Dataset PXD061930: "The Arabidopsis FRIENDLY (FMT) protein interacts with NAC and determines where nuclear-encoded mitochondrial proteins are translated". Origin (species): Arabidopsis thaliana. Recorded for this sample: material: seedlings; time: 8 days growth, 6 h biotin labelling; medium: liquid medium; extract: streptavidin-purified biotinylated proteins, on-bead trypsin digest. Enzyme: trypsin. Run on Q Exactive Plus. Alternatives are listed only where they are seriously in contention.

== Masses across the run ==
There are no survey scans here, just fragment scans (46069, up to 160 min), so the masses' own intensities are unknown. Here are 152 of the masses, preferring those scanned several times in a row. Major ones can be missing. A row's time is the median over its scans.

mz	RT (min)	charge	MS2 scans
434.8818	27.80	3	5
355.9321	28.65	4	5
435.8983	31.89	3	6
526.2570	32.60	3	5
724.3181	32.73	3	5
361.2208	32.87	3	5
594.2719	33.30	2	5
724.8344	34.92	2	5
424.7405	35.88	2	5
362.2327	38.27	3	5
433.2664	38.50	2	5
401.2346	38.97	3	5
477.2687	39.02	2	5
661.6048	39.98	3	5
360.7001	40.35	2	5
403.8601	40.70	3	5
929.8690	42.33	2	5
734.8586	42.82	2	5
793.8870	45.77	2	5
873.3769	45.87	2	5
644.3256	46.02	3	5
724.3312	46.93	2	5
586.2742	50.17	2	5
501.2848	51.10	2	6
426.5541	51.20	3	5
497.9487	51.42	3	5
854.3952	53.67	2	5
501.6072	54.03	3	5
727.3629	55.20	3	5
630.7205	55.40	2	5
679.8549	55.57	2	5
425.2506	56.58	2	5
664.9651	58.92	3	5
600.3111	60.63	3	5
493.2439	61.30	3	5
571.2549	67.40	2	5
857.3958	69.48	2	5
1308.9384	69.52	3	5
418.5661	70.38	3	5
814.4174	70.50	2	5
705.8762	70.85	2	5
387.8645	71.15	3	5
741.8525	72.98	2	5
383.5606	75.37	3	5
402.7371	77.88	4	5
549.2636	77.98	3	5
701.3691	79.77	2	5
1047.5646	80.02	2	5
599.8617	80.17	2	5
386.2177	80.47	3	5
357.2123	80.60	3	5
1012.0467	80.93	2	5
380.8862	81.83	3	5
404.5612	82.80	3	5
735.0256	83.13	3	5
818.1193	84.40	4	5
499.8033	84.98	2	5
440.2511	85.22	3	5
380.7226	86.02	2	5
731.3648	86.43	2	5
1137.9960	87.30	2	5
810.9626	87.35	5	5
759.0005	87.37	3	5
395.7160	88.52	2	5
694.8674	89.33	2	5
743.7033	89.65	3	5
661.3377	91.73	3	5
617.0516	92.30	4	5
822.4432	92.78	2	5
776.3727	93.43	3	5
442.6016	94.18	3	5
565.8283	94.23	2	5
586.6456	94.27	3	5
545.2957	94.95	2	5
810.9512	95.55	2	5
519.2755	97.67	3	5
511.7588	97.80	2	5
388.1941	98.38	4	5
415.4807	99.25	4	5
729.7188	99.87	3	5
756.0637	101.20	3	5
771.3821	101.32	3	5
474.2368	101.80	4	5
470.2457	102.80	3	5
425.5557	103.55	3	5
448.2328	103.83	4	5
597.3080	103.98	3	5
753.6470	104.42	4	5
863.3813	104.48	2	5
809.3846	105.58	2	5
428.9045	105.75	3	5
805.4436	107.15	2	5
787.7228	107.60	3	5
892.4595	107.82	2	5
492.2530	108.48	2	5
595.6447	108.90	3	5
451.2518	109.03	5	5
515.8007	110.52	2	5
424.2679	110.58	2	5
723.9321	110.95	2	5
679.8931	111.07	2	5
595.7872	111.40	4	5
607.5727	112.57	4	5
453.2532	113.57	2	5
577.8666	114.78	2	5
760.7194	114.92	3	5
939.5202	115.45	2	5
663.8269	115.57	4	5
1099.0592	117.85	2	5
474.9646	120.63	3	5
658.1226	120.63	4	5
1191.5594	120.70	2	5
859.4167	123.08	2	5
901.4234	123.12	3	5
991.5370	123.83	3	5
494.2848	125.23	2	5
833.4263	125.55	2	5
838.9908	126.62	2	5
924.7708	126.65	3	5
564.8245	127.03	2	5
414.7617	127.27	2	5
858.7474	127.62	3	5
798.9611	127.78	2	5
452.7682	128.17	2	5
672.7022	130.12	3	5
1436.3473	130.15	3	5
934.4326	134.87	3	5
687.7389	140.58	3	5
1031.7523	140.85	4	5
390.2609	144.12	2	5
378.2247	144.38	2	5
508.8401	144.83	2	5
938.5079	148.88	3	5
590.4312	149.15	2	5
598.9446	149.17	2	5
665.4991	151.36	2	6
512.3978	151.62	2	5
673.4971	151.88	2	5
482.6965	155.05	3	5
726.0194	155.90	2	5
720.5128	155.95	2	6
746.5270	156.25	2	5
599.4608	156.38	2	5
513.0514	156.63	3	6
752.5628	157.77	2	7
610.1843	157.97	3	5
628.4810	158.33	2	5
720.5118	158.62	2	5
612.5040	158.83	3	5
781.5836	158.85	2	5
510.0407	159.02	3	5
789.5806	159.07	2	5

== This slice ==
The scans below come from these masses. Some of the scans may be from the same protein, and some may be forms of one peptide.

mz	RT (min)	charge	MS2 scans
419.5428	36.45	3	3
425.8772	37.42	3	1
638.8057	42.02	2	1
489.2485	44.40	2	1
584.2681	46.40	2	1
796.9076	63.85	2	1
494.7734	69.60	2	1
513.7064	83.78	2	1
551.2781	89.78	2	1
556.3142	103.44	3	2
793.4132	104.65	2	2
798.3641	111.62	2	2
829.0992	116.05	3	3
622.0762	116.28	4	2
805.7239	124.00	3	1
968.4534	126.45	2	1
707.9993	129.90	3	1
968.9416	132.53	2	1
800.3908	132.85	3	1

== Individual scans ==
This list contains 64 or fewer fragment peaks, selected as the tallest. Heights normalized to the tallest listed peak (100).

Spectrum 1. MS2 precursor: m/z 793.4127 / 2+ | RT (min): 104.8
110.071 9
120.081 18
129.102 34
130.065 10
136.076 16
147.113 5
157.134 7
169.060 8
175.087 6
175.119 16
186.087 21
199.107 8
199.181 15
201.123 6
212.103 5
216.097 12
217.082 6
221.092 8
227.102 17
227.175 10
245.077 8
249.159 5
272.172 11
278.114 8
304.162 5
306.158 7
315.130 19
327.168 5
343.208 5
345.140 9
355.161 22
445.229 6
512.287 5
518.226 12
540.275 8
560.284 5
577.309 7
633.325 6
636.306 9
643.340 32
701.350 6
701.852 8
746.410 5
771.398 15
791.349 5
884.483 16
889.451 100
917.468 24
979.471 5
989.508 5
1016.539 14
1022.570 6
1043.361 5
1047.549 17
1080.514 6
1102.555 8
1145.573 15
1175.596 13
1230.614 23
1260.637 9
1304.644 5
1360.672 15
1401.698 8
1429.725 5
Identified fragments: 643.340 y5; 355.161 int PEQ; 1047.549 y8; 175.119 y1; 136.076 Imm-Y; 884.483 y7; 771.398 y6; 1175.596 y9; 518.226 int PEQY; 1401.698 y11; 701.852 y11++ M+1; 157.134 a2; 701.350 y11++; 304.162 y2; 1304.644 y10
Possible peptides:
1. ALPEQYIQPLEER, high
From: Feruloyl CoA ortho-hydroxylase 1 (F6'H1, Q9LHN8)

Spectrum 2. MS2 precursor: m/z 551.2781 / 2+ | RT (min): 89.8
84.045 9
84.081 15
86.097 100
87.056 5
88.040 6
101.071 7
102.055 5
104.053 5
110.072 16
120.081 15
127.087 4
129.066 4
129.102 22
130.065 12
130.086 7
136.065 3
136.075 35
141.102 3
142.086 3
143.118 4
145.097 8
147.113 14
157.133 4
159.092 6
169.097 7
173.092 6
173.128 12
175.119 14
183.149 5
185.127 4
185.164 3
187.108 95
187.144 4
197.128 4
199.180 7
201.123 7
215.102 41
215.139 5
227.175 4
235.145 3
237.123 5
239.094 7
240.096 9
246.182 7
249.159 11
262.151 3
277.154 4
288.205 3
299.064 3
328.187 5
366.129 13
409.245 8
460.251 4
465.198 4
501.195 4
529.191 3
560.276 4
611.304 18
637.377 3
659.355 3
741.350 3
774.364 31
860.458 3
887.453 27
Identified fragments: 86.097 Imm-L/I; 187.108 a2; 215.102 b2; 136.075 Imm-Y; 774.364 y6; 887.453 y7; 129.102 y1-H2O; 611.304 y5; 84.081 Imm-K-NH3; 147.113 y1; 366.129 int YSD; 249.159 int LY-CO; 409.245 y3; 246.182 y2; 130.086 y1-NH3; 88.040 a1; 328.187 b3; 560.276 b5-H2O; 465.198 int SDYV; 277.154 int LY; 529.191 int YSDY
Possible peptides:
1. DVLYSDYVK, high
From: Feruloyl CoA ortho-hydroxylase 1 (F6'H1, Q9LHN8)

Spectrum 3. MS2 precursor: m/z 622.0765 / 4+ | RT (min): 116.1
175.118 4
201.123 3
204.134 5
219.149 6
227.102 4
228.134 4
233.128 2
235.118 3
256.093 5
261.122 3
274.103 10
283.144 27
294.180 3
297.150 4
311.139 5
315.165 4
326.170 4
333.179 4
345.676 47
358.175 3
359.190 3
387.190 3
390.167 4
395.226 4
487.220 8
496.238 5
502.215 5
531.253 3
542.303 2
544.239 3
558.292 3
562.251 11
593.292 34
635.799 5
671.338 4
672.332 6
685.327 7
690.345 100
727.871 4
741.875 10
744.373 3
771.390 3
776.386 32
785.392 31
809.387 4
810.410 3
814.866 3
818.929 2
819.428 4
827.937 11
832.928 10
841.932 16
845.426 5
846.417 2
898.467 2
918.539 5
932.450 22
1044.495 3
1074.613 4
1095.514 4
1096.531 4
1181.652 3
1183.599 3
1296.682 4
Identified fragments: 690.345 y6; 345.676 y6++; 593.292 y5; 776.386 b14-H2O++; 785.392 b14++; 841.932 b15++; 832.928 b15-H2O++; 741.875 b13++; 274.103 b3; 487.220 int PPYE; 685.327 b12++; 672.332 y6-H2O; 635.799 b11++; 204.134 y2; 496.238 y4; 502.215 b5; 256.093 b3-H2O; 333.179 y3; 315.165 y3-H2O; 390.167 int PYE; 227.102 int PE; 297.150 y5++; 326.170 int PEV; 359.190 a4; 201.123 int LS; 1044.495 b9; 261.122 int PY; 358.175 int PPY; 544.239 int PPYEG; 387.190 b4; 898.467 b16++; 233.128 int PY-CO
Possible peptides:
1. ASDLDKEERPEVLSLLPPYEGK, low
2. ASDLDKEERPEVLSLIPPYEGK, low
Leucine and isoleucine cannot be told apart here.
From: Phosphoethanolamine N-methyltransferase 1 (NMT1, Q9FR44) (or a close relative)

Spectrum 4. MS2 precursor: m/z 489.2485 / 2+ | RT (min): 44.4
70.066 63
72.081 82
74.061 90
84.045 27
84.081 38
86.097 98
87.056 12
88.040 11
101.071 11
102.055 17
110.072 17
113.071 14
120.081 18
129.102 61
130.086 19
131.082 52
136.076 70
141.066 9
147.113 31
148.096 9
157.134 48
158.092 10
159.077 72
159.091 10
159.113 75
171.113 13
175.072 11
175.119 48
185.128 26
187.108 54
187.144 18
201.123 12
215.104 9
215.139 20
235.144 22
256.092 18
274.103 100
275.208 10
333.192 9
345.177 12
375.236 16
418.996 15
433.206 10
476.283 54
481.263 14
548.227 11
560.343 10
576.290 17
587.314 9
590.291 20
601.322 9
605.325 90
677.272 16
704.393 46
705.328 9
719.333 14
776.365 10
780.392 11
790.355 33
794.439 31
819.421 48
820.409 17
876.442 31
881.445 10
Identified fragments: 274.103 b3; 86.097 Imm-L/I; 605.325 y5; 74.061 a1; 72.081 Imm-V; 159.077 b2; 476.283 y4; 131.082 a2; 819.421 y7; 175.119 y1; 704.393 y6; 876.442 y8; 84.045 Imm-E-H2O; 256.092 b3-H2O; 102.055 Imm-E; 375.236 y3; 201.123 int SL; 88.040 Imm-D; 158.092 y1-NH3; 215.104 int DV; 141.066 b2-H2O; 587.314 y5-H2O
Possible peptides:
1. TGDVETSLR, high
From: Probable protein phosphatase 2C 21 (PPC4-2, O81716)
Likely co-fragmented peptide: SVLEDEER (2+), giving 187.108 b2; 433.206 y3; 548.227 y4; 677.272 y5; 790.355 y6

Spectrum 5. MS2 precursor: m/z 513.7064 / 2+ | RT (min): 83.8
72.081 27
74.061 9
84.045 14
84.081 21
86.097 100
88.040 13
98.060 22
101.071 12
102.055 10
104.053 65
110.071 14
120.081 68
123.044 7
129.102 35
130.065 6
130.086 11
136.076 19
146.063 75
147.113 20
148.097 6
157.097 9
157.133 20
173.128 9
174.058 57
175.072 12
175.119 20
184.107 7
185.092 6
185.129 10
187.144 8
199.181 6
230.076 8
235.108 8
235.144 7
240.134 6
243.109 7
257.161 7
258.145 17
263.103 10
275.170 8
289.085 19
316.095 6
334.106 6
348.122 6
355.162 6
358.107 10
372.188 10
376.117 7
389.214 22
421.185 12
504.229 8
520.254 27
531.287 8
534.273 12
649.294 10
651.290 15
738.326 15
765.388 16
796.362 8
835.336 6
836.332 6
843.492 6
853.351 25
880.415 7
Identified fragments: 146.063 a1; 104.053 Imm-M; 174.058 b1; 129.102 y1-H2O; 520.254 y4; 853.351 y7; 389.214 y3; 84.081 Imm-K-NH3; 147.113 y1; 289.085 b2; 258.145 y2-NH3; 738.326 y6; 651.290 y5; 84.045 Imm-Q-NH3; 88.040 Imm-D; 101.071 Imm-Q; 130.086 y1-NH3; 372.188 y3-NH3; 358.107 b3-H2O; 275.170 y2; 376.117 b3; 257.161 y2-H2O; 836.332 y7-NH3; 835.336 y7-H2O; 334.106 int DSM; 348.122 a3; 316.095 int DSM-H2O
Possible peptides:
1. [+42.0106]-MDSMMNQK, high
From: Anamorsin homolog (At5g18400, Q8L7Z3)

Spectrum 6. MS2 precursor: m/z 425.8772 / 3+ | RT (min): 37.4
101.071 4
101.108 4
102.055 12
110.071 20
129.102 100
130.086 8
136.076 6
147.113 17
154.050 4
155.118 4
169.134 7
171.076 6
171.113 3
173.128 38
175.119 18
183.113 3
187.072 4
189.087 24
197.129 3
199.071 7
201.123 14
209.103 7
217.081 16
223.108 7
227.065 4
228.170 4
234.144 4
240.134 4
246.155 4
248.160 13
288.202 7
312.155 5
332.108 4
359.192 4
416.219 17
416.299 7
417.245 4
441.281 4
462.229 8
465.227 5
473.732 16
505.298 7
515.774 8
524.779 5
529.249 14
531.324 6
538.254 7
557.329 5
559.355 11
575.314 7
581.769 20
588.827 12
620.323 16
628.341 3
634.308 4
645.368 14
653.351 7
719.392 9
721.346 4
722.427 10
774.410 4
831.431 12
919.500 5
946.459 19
Identified fragments: 173.128 a2; 581.769 y10++; 946.459 y8; 175.119 y1; 416.219 y7++; 473.732 y8++; 529.249 y9-H2O++; 645.368 y5; 201.123 b2; 831.431 y7; 102.055 Imm-E; 416.299 y3; 288.202 y2; 538.254 y9++; 531.324 y4; 312.155 b3-H2O; 774.410 y6; 332.108 int SED; 101.108 Imm-K; 628.341 y5-NH3; 183.113 b2-H2O
Possible peptides:
1. LSEDGENDKLR, high
From: Probable protein phosphatase 2C 21 (PPC4-2, O81716)
Likely co-fragmented peptide: VKESLVDKETK (3+), giving 147.113 y1; 228.170 b2; 248.160 y2; 505.298 y4; 557.329 b5; 620.323 y5; 719.392 y6

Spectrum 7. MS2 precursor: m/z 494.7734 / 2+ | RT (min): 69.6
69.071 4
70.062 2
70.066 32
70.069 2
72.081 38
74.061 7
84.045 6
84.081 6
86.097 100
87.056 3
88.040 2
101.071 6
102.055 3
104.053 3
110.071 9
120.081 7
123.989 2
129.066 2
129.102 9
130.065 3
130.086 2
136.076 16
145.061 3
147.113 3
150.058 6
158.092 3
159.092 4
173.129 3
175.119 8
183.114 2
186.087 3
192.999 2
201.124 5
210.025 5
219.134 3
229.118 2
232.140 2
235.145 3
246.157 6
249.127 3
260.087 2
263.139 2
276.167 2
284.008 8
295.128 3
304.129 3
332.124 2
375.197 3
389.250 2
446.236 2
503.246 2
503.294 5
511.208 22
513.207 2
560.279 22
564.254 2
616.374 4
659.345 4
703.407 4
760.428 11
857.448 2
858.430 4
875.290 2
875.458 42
Identified fragments: 86.097 Imm-L/I; 875.458 y8; 760.428 y7; 175.119 y1; 74.061 Imm-T; 503.294 y4; 201.124 a2; 858.430 y8-NH3; 616.374 y5; 703.407 y6; 158.092 y1-NH3; 87.056 Imm-N; 229.118 b2; 389.250 y3; 857.448 y8-H2O; 276.167 y2; 260.087 int N[+0.9840]GS
Possible peptides:
1. IN[+0.9840]GSLNLTR, high
From: Probable protein phosphatase 2C 21 (PPC4-2, O81716)

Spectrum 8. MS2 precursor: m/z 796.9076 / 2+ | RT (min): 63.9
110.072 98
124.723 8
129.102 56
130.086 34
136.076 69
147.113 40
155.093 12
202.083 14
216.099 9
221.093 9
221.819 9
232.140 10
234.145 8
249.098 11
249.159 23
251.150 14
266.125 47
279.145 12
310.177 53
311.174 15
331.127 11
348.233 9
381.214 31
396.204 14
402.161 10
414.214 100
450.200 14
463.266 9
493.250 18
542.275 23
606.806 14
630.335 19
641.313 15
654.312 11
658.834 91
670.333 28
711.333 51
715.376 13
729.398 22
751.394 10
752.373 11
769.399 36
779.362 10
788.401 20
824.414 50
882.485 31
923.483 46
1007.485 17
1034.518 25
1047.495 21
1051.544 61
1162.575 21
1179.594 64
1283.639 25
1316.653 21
Identified fragments: 414.214 b3; 110.072 Imm-H; 658.834 y11++; 136.076 Imm-Y; 1179.594 y10; 1051.544 y9; 129.102 y1-H2O; 310.177 y2; 711.333 y6; 824.414 y7; 266.125 int HQ; 923.483 y8; 147.113 y1; 769.399 b6; 130.086 y1-NH3; 381.214 y3; 882.485 b7; 670.333 b5; 1283.639 b11; 1034.518 y9-NH3; 249.159 a2; 542.275 b4; 1162.575 y10-NH3; 1316.653 y11; 788.401 parent-NH3++; 493.250 int HQQV; 202.083 int SN; 251.150 int LH; 396.204 b3-H2O; 606.806 b10++; 715.376 y12++; 752.373 b6-NH3; 331.127 int SNE; 402.161 int SNEA; 751.394 b6-H2O
Possible peptides:
1. YLHQQVISNEAYK, high
From: Probable protein phosphatase 2C 21 (PPC4-2, O81716)

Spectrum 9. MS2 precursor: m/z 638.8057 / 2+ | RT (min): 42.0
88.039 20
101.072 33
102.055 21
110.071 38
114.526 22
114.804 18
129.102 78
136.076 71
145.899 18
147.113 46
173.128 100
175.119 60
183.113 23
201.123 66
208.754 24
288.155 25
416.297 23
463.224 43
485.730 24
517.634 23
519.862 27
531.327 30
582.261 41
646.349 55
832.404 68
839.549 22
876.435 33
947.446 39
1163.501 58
Relative to scan 6, the neutral mass is about 0.99 Da heavier. Shared peaks include scan 6's b2, y1, y3 and y4. Moved by the same mass, divided by the ion's charge: scan 6's y5 to 646.349, y7 to 832.404, y8 to 947.446, y10++ to 582.261.
Identified fragments: 173.128 a2; 832.404 y7; 201.123 b2; 175.119 y1; 1163.501 y10; 646.349 y5; 582.261 y10++; 947.446 y8; 531.327 y4; 183.113 b2-H2O; 416.297 y3; 102.055 Imm-E; 88.039 Imm-D
Possible peptides:
1. LSEDGEN[+0.9840]DKLR, high
From: Probable protein phosphatase 2C 21 (PPC4-2, O81716)

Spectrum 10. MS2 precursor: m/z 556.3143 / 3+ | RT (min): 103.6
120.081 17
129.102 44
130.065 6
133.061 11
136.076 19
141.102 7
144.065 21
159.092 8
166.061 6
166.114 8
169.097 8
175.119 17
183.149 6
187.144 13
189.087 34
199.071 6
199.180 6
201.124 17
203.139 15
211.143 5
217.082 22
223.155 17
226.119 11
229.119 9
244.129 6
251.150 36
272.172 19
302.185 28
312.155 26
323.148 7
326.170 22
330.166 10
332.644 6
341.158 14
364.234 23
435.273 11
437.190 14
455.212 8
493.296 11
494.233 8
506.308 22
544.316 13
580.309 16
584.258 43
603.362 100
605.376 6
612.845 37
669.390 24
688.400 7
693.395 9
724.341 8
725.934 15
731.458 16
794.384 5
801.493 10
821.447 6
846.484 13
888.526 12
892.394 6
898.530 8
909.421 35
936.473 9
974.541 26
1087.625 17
Identified fragments: 603.362 y5; 612.845 y10++; 251.150 int LH; 189.087 a2; 302.185 y5++; 312.155 b3-H2O; 974.541 y8; 669.390 y11++; 364.234 int ILH; 506.308 y4; 217.082 b2; 223.155 int LH-CO; 1087.625 y9; 120.081 Imm-F; 175.119 y1; 731.458 y6; 580.309 b5; 725.934 y12++; 846.484 y7; 544.316 y9++; 435.273 y3; 330.166 b3; 936.473 b8; 693.395 b6; 494.233 int HIQD; 169.097 int PA; 141.102 int PA-CO; 244.129 int DK; 199.071 b2-H2O; 821.447 b7
Possible peptides:
1. DTILHIQDKPALFR, high
From: Phosphoethanolamine N-methyltransferase 1 (NMT1, Q9FR44) (or a close relative)

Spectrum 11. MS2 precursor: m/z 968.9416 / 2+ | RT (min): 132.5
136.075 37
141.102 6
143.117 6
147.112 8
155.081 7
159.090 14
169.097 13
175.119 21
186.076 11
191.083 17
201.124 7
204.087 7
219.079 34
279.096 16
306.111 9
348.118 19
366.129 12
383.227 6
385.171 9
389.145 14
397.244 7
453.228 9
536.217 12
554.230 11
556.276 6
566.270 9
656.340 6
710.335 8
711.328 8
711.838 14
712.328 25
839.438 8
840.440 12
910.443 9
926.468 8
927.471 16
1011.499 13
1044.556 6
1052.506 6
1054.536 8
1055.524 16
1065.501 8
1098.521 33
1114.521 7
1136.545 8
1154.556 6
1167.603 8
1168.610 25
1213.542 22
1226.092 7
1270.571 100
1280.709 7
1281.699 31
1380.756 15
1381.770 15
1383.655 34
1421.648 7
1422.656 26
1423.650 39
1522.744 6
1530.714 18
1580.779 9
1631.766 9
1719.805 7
Identified fragments: 1270.571 y11; 1383.655 y12; 219.079 b2; 1098.521 y9; 1213.542 y10; 175.119 y1; 1530.714 y13; 191.083 a2; 389.145 b4-H2O; 1011.499 y8; 536.217 b5-H2O; 554.230 b5; 910.443 y7; 453.228 y3; 1631.766 y14; 306.111 b3; 710.335 y5; 155.081 b2-CH4SO
Possible peptides:
1. M[+15.9949]ASTFIGN[+0.9840]STSIQEMFR, high
From: Tubulin beta-3 chain (TUBB3, Q9ASR0) (or a close relative)

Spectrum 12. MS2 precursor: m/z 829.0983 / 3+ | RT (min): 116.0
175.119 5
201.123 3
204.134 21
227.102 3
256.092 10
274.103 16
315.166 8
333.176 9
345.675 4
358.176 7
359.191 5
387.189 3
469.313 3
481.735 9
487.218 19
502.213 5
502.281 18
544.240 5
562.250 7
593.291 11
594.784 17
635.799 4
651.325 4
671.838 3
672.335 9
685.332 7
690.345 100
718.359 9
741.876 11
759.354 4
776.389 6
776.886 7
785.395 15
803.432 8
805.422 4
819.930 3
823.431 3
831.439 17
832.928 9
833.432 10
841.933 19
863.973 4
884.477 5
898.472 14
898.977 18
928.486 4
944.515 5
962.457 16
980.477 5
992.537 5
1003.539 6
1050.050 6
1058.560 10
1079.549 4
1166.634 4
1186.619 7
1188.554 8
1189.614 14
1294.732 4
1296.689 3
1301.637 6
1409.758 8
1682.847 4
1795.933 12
Identified fragments: 690.345 y6; 204.134 y2; 841.933 b15++; 487.218 int PPYE; 898.977 b16++ M+1; 502.281 y9++; 274.103 b3; 785.395 b14++; 898.472 b16++; 1795.933 b16; 741.876 b13++; 593.291 y5; 833.432 b15-NH3++; 256.092 b3-H2O; 672.335 y6-H2O; 333.176 y3; 832.928 b15-H2O++; 803.432 y7; 315.166 y3-H2O; 685.332 b12++; 776.886 b14-NH3++; 358.176 int PPY; 1003.539 y9; 1050.050 y18++; 776.389 b14-H2O++; 359.191 a4; 544.240 int PPYEG; 992.537 y17++; 502.213 b5; 635.799 b11++; 1682.847 b15; 759.354 b7; 863.973 y15++; 928.486 y16++; 805.422 y21+++; 345.675 y6++; 227.102 int PE; 823.431 parent-NH3+++; 201.123 int LS; 387.189 b4
Possible peptides:
1. ASDLDKEERPEVLSLLPPYEGK, low
2. ASDLDKEERPEVLSLIPPYEGK, low
Leucine and isoleucine cannot be told apart here.
From: Phosphoethanolamine N-methyltransferase 1 (NMT1, Q9FR44) (or a close relative)

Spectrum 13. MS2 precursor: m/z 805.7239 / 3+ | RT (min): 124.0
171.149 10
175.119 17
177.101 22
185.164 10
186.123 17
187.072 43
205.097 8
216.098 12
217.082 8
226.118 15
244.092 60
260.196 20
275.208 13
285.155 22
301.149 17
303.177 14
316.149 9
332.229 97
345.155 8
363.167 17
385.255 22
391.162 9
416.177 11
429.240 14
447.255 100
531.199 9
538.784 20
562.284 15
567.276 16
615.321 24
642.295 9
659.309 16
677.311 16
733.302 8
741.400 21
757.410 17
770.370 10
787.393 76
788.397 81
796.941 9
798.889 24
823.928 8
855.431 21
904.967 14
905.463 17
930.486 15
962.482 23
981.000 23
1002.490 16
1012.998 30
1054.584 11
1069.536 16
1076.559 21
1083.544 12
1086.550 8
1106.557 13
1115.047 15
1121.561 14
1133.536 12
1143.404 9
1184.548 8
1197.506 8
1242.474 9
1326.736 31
Identified fragments: 244.092 b3; 187.072 b2; 1012.998 y17++; 798.889 y13++; 962.482 y16++; 981.000 y17-CH4SO++; 855.431 y14++; 260.196 y2; 905.463 y15++ M+1; 363.167 a4; 1115.047 y19++; 930.486 y16-CH4SO++; 904.967 y15++; 216.098 a3; 391.162 b4; 316.149 int TDV; 1086.550 y18++
Possible peptides:
1. DAGFTDVIAEDRTDQFM[+15.9949]QVLK, fairly high
From: Phosphoethanolamine N-methyltransferase 1 (NMT1, Q9FR44)

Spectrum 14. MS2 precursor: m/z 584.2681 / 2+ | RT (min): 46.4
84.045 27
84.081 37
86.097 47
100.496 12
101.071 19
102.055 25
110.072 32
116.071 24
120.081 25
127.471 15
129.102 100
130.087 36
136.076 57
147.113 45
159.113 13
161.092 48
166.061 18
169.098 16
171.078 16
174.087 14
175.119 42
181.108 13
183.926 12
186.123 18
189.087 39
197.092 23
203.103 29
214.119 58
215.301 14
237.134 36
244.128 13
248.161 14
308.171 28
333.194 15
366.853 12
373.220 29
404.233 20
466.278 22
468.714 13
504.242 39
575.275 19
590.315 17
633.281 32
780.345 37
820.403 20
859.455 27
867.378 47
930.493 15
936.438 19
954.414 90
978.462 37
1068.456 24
Identified fragments: 954.414 y8; 214.119 b2; 867.378 y7; 175.119 y1; 504.242 y4; 780.345 y6; 633.281 y5; 84.045 Imm-E-H2O; 120.081 Imm-F; 102.055 Imm-E; 1068.456 y9; 197.092 b2-NH3; 186.123 a2; 468.714 y8-H2O++
Possible peptides:
1. VNSSFEAEER, high
From: Peroxisomal ATPase PEX6 (PEX6, Q8RY16)

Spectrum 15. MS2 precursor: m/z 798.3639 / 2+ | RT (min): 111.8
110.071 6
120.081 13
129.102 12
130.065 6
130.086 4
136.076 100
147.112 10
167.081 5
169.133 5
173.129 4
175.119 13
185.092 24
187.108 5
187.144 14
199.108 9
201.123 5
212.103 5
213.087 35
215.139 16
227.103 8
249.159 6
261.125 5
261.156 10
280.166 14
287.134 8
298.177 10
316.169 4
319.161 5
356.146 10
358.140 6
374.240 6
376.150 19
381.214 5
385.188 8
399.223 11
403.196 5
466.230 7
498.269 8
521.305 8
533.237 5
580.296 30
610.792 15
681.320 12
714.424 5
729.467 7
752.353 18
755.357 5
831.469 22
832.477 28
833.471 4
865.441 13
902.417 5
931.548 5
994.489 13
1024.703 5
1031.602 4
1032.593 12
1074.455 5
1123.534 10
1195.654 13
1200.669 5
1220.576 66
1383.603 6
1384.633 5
Identified fragments: 136.076 Imm-Y; 1220.576 y11; 213.087 b2; 185.092 a2; 376.150 b3; 752.353 y7; 610.792 y11++; 865.441 y8; 120.081 Imm-F; 994.489 y9; 129.102 y1-H2O; 681.320 y6; 147.112 y1; 1123.534 y10; 356.146 int PEE; 199.108 int PE-CO; 287.134 int ASQ; 227.103 int PE; 466.230 y4; 358.140 b3-H2O; 261.125 int PY; 319.161 y3; 130.086 y1-NH3
Possible peptides:
1. DPYPEEIASQFGDK, high
From: Probable pterin-4-alpha-carbinolamine dehydratase, chloroplastic (ATP1, Q9LU63)

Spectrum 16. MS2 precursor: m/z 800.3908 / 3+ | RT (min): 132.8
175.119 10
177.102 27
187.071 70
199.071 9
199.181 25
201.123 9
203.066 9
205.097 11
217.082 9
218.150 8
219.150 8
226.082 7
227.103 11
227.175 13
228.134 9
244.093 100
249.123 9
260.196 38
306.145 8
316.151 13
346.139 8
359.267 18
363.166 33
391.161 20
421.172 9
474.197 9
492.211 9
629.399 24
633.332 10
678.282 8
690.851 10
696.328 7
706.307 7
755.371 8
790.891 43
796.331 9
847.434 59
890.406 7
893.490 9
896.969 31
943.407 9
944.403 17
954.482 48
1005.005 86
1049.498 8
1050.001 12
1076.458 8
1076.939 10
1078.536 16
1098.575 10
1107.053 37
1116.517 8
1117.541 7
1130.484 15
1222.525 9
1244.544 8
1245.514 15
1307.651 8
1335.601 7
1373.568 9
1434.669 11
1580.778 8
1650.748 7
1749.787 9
Compared with scan 13, this peptide measures about 16.00 Da lighter. Recurring here: scan 13's b2, b3, b4 and y2. Shifted by that mass, divided by the ion's charge: that scan's y13++ to 790.891, y14++ to 847.434, y15++ to 896.969, y16++ to 954.482, y17++ to 1005.005.
Identified fragments: 244.093 b3; 1005.005 y17++; 187.071 b2; 847.434 y14++; 954.482 y16++; 790.891 y13++; 260.196 y2; 1107.053 y19++; 363.166 a4; 896.969 y15++; 177.102 int GF-CO; 391.161 b4; 359.267 y3; 1078.536 y18++; 316.151 int TDV; 205.097 int GF; 690.851 y11++; 633.332 y10++; 199.071 int TD-H2O; 421.172 int GFTD; 217.082 int TD; 228.134 int QV; 249.123 int FT; 474.197 b5-H2O; 492.211 b5; 893.490 y7; 755.371 y12++; 1580.778 y13; 306.145 int GFT; 706.307 b7; 226.082 b3-H2O; 696.328 b13++
Possible peptides:
1. DAGFTDVIAEDRTDQFMQVLK, high
From: Phosphoethanolamine N-methyltransferase 1 (NMT1, Q9FR44)

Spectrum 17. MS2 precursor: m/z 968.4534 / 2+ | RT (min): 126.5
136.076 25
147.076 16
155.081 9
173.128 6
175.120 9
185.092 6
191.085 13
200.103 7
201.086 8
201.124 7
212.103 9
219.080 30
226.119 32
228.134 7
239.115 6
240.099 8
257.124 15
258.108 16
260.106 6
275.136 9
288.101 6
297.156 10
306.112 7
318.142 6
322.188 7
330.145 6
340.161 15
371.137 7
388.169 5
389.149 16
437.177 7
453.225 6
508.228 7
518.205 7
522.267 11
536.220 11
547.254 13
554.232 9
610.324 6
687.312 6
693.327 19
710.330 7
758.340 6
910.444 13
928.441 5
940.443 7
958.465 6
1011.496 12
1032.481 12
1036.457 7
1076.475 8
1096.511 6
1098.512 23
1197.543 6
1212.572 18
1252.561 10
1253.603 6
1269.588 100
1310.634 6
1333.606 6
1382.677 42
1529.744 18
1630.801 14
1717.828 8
Relative to scan 11, the neutral mass is about 0.98 Da lighter. The peaks in common include that scan's b2, b3, b5, y1, y3, y5, y7 and y8. Moved by the same mass: that scan's y10 to 1212.572, y11 to 1269.588, y12 to 1382.677, y13 to 1529.744, y14 to 1630.801.
Identified fragments: 1269.588 y11; 1382.677 y12; 219.080 b2; 1212.572 y10; 1529.744 y13; 389.149 b4-H2O; 258.108 int QE; 1630.801 y14; 910.444 y7; 191.085 a2; 1011.496 y8; 536.220 b5-H2O; 1252.561 y11-NH3; 175.120 y1; 155.081 b2-CH4SO; 554.232 b5; 1717.828 y15; 240.099 int QE-H2O; 306.112 b3; 710.330 y5; 201.124 int SI; 322.188 y2; 453.225 y3; 288.101 b3-H2O; 173.128 int SI-CO
Possible peptides:
1. M[+15.9949]ASTFIGNSTSIQEMFR, high
From: Tubulin beta-3 chain (TUBB3, Q9ASR0) (or a close relative)

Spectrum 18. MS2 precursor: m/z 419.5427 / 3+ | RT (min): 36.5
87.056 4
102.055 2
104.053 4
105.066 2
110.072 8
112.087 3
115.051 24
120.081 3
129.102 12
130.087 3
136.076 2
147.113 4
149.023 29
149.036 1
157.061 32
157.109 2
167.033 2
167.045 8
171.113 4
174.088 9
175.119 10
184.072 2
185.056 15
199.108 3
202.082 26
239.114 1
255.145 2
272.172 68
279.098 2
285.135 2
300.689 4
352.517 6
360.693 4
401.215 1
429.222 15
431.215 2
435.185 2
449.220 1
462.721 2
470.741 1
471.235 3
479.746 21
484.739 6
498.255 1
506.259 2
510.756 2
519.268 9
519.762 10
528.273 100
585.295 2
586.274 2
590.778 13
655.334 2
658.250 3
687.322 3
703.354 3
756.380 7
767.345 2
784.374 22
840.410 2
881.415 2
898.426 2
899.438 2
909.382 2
Identified fragments: 528.273 y8++; 272.172 y2; 202.082 b2; 784.374 int PTHYRE; 479.746 y7++; 185.056 b2-NH3; 429.222 y6++; 519.762 y8-NH3++; 175.119 y1; 519.268 y8-H2O++; 174.088 a2; 110.072 Imm-H; 352.517 y8+++; 360.693 y5++; 171.113 int PT-CO; 87.056 Imm-N; 703.354 y5-NH3; 471.235 y7-NH3++; 112.087 Imm-R-NH3; 199.108 int PT; 255.145 y2-NH3; 586.274 int HYRE; 655.334 int PTHYR; 840.410 y6-NH3; 585.295 y9++; 136.076 Imm-Y; 184.072 b2-H2O; 102.055 Imm-E; 157.109 y1-H2O; 239.114 int TH; 470.741 y7-H2O++; 401.215 y3
Possible peptides:
1. SNPTHYREPR, high
From: Phosphoethanolamine N-methyltransferase 1 (NMT1, Q9FR44) (or a close relative)

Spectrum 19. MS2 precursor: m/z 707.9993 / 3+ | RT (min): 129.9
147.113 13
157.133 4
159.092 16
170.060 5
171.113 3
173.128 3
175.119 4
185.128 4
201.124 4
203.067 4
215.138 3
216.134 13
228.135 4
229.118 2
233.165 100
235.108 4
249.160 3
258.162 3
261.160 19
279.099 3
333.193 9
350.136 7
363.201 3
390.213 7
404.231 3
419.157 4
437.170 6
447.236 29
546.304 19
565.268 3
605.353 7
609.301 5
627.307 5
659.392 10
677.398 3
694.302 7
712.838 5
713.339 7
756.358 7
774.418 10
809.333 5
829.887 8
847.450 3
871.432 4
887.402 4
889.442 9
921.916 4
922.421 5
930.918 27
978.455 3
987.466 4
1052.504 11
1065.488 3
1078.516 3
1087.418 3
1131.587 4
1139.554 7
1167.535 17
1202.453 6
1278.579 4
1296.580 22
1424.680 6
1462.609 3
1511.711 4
Identified fragments: 233.165 a2; 447.236 y4; 930.918 y16++; 1296.580 y11; 546.304 y5; 261.160 b2; 1167.535 y10; 159.092 Imm-W; 216.134 int SK; 147.113 y1; 1052.504 y9; 659.392 y6; 774.418 y7; 889.442 y8; 333.193 y2; 829.887 y14++; 390.213 y3; 350.136 int SDF; 756.358 y13++; 713.339 y12++ M+1; 437.170 int SDFS; 1424.680 y12; 922.421 y16-H2O++ M+1; 712.838 y12++; 1511.711 y13; 987.466 y17++; 201.124 int IS; 1278.579 y11-H2O; 887.402 y15++; 203.067 int SD; 871.432 y8-H2O; 921.916 y16-H2O++; 235.108 int FS; 279.099 int DY; 363.201 int FSK; 1462.609 b12; 978.455 y17-H2O++; 173.128 int IS-CO; 229.118 int DI
Possible peptides:
1. FISDFSKEDYDDIVGGWK selected as M+1, high
From: Phosphoethanolamine N-methyltransferase 1 (NMT1, Q9FR44)

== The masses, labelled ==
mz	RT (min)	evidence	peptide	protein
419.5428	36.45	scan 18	SNPTHYREPR	NMT1 (or a close relative)
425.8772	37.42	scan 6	LSEDGENDKLR	PPC4-2
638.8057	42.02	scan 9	LSEDGEN[+0.9840]DKLR	PPC4-2
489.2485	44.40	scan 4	TGDVETSLR	PPC4-2
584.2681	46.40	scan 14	VNSSFEAEER	PEX6
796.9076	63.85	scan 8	YLHQQVISNEAYK	PPC4-2
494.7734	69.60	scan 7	IN[+0.9840]GSLNLTR	PPC4-2
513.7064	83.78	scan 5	[+42.0106]-MDSMMNQK	At5g18400
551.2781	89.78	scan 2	DVLYSDYVK	F6'H1
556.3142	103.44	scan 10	DTILHIQDKPALFR	NMT1 (or a close relative)
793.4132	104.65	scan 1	ALPEQYIQPLEER	F6'H1
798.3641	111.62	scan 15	DPYPEEIASQFGDK	ATP1
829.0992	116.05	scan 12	ASDLDKEERPEVLSLLPPYEGK (I or L uncertain)	NMT1 (or a close relative)
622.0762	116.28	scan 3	ASDLDKEERPEVLSLLPPYEGK (I or L uncertain)	NMT1 (or a close relative)
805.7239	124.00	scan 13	DAGFTDVIAEDRTDQFM[+15.9949]QVLK	NMT1
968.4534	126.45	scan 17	M[+15.9949]ASTFIGNSTSIQEMFR	TUBB3 (or a close relative)
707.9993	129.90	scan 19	FISDFSKEDYDDIVGGWK selected as M+1	NMT1
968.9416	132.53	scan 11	M[+15.9949]ASTFIGN[+0.9840]STSIQEMFR	TUBB3 (or a close relative)
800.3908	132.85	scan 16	DAGFTDVIAEDRTDQFMQVLK	NMT1

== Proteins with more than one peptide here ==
- Scans 1 and 2: 2 peptides of Feruloyl CoA ortho-hydroxylase 1 (F6'H1, Q9LHN8). These scans cover residues 37-49 and 335-343 of its 361 residues.
- Scans 3, 10, 12, 13, 16, 18 and 19: 5 peptides of Phosphoethanolamine N-methyltransferase 1 (NMT1, Q9FR44). These scans cover residues 34-55, 171-180, 356-369, 420-440 and 453-470 of its 491 residues. 3 of the peptides could also come from a close relative.
- Scans 4, 6, 7, 8 and 9: 4 peptides of Probable protein phosphatase 2C 21 (PPC4-2, O81716). These scans cover residues 13-23, 71-92 and 221-229 of its 355 residues.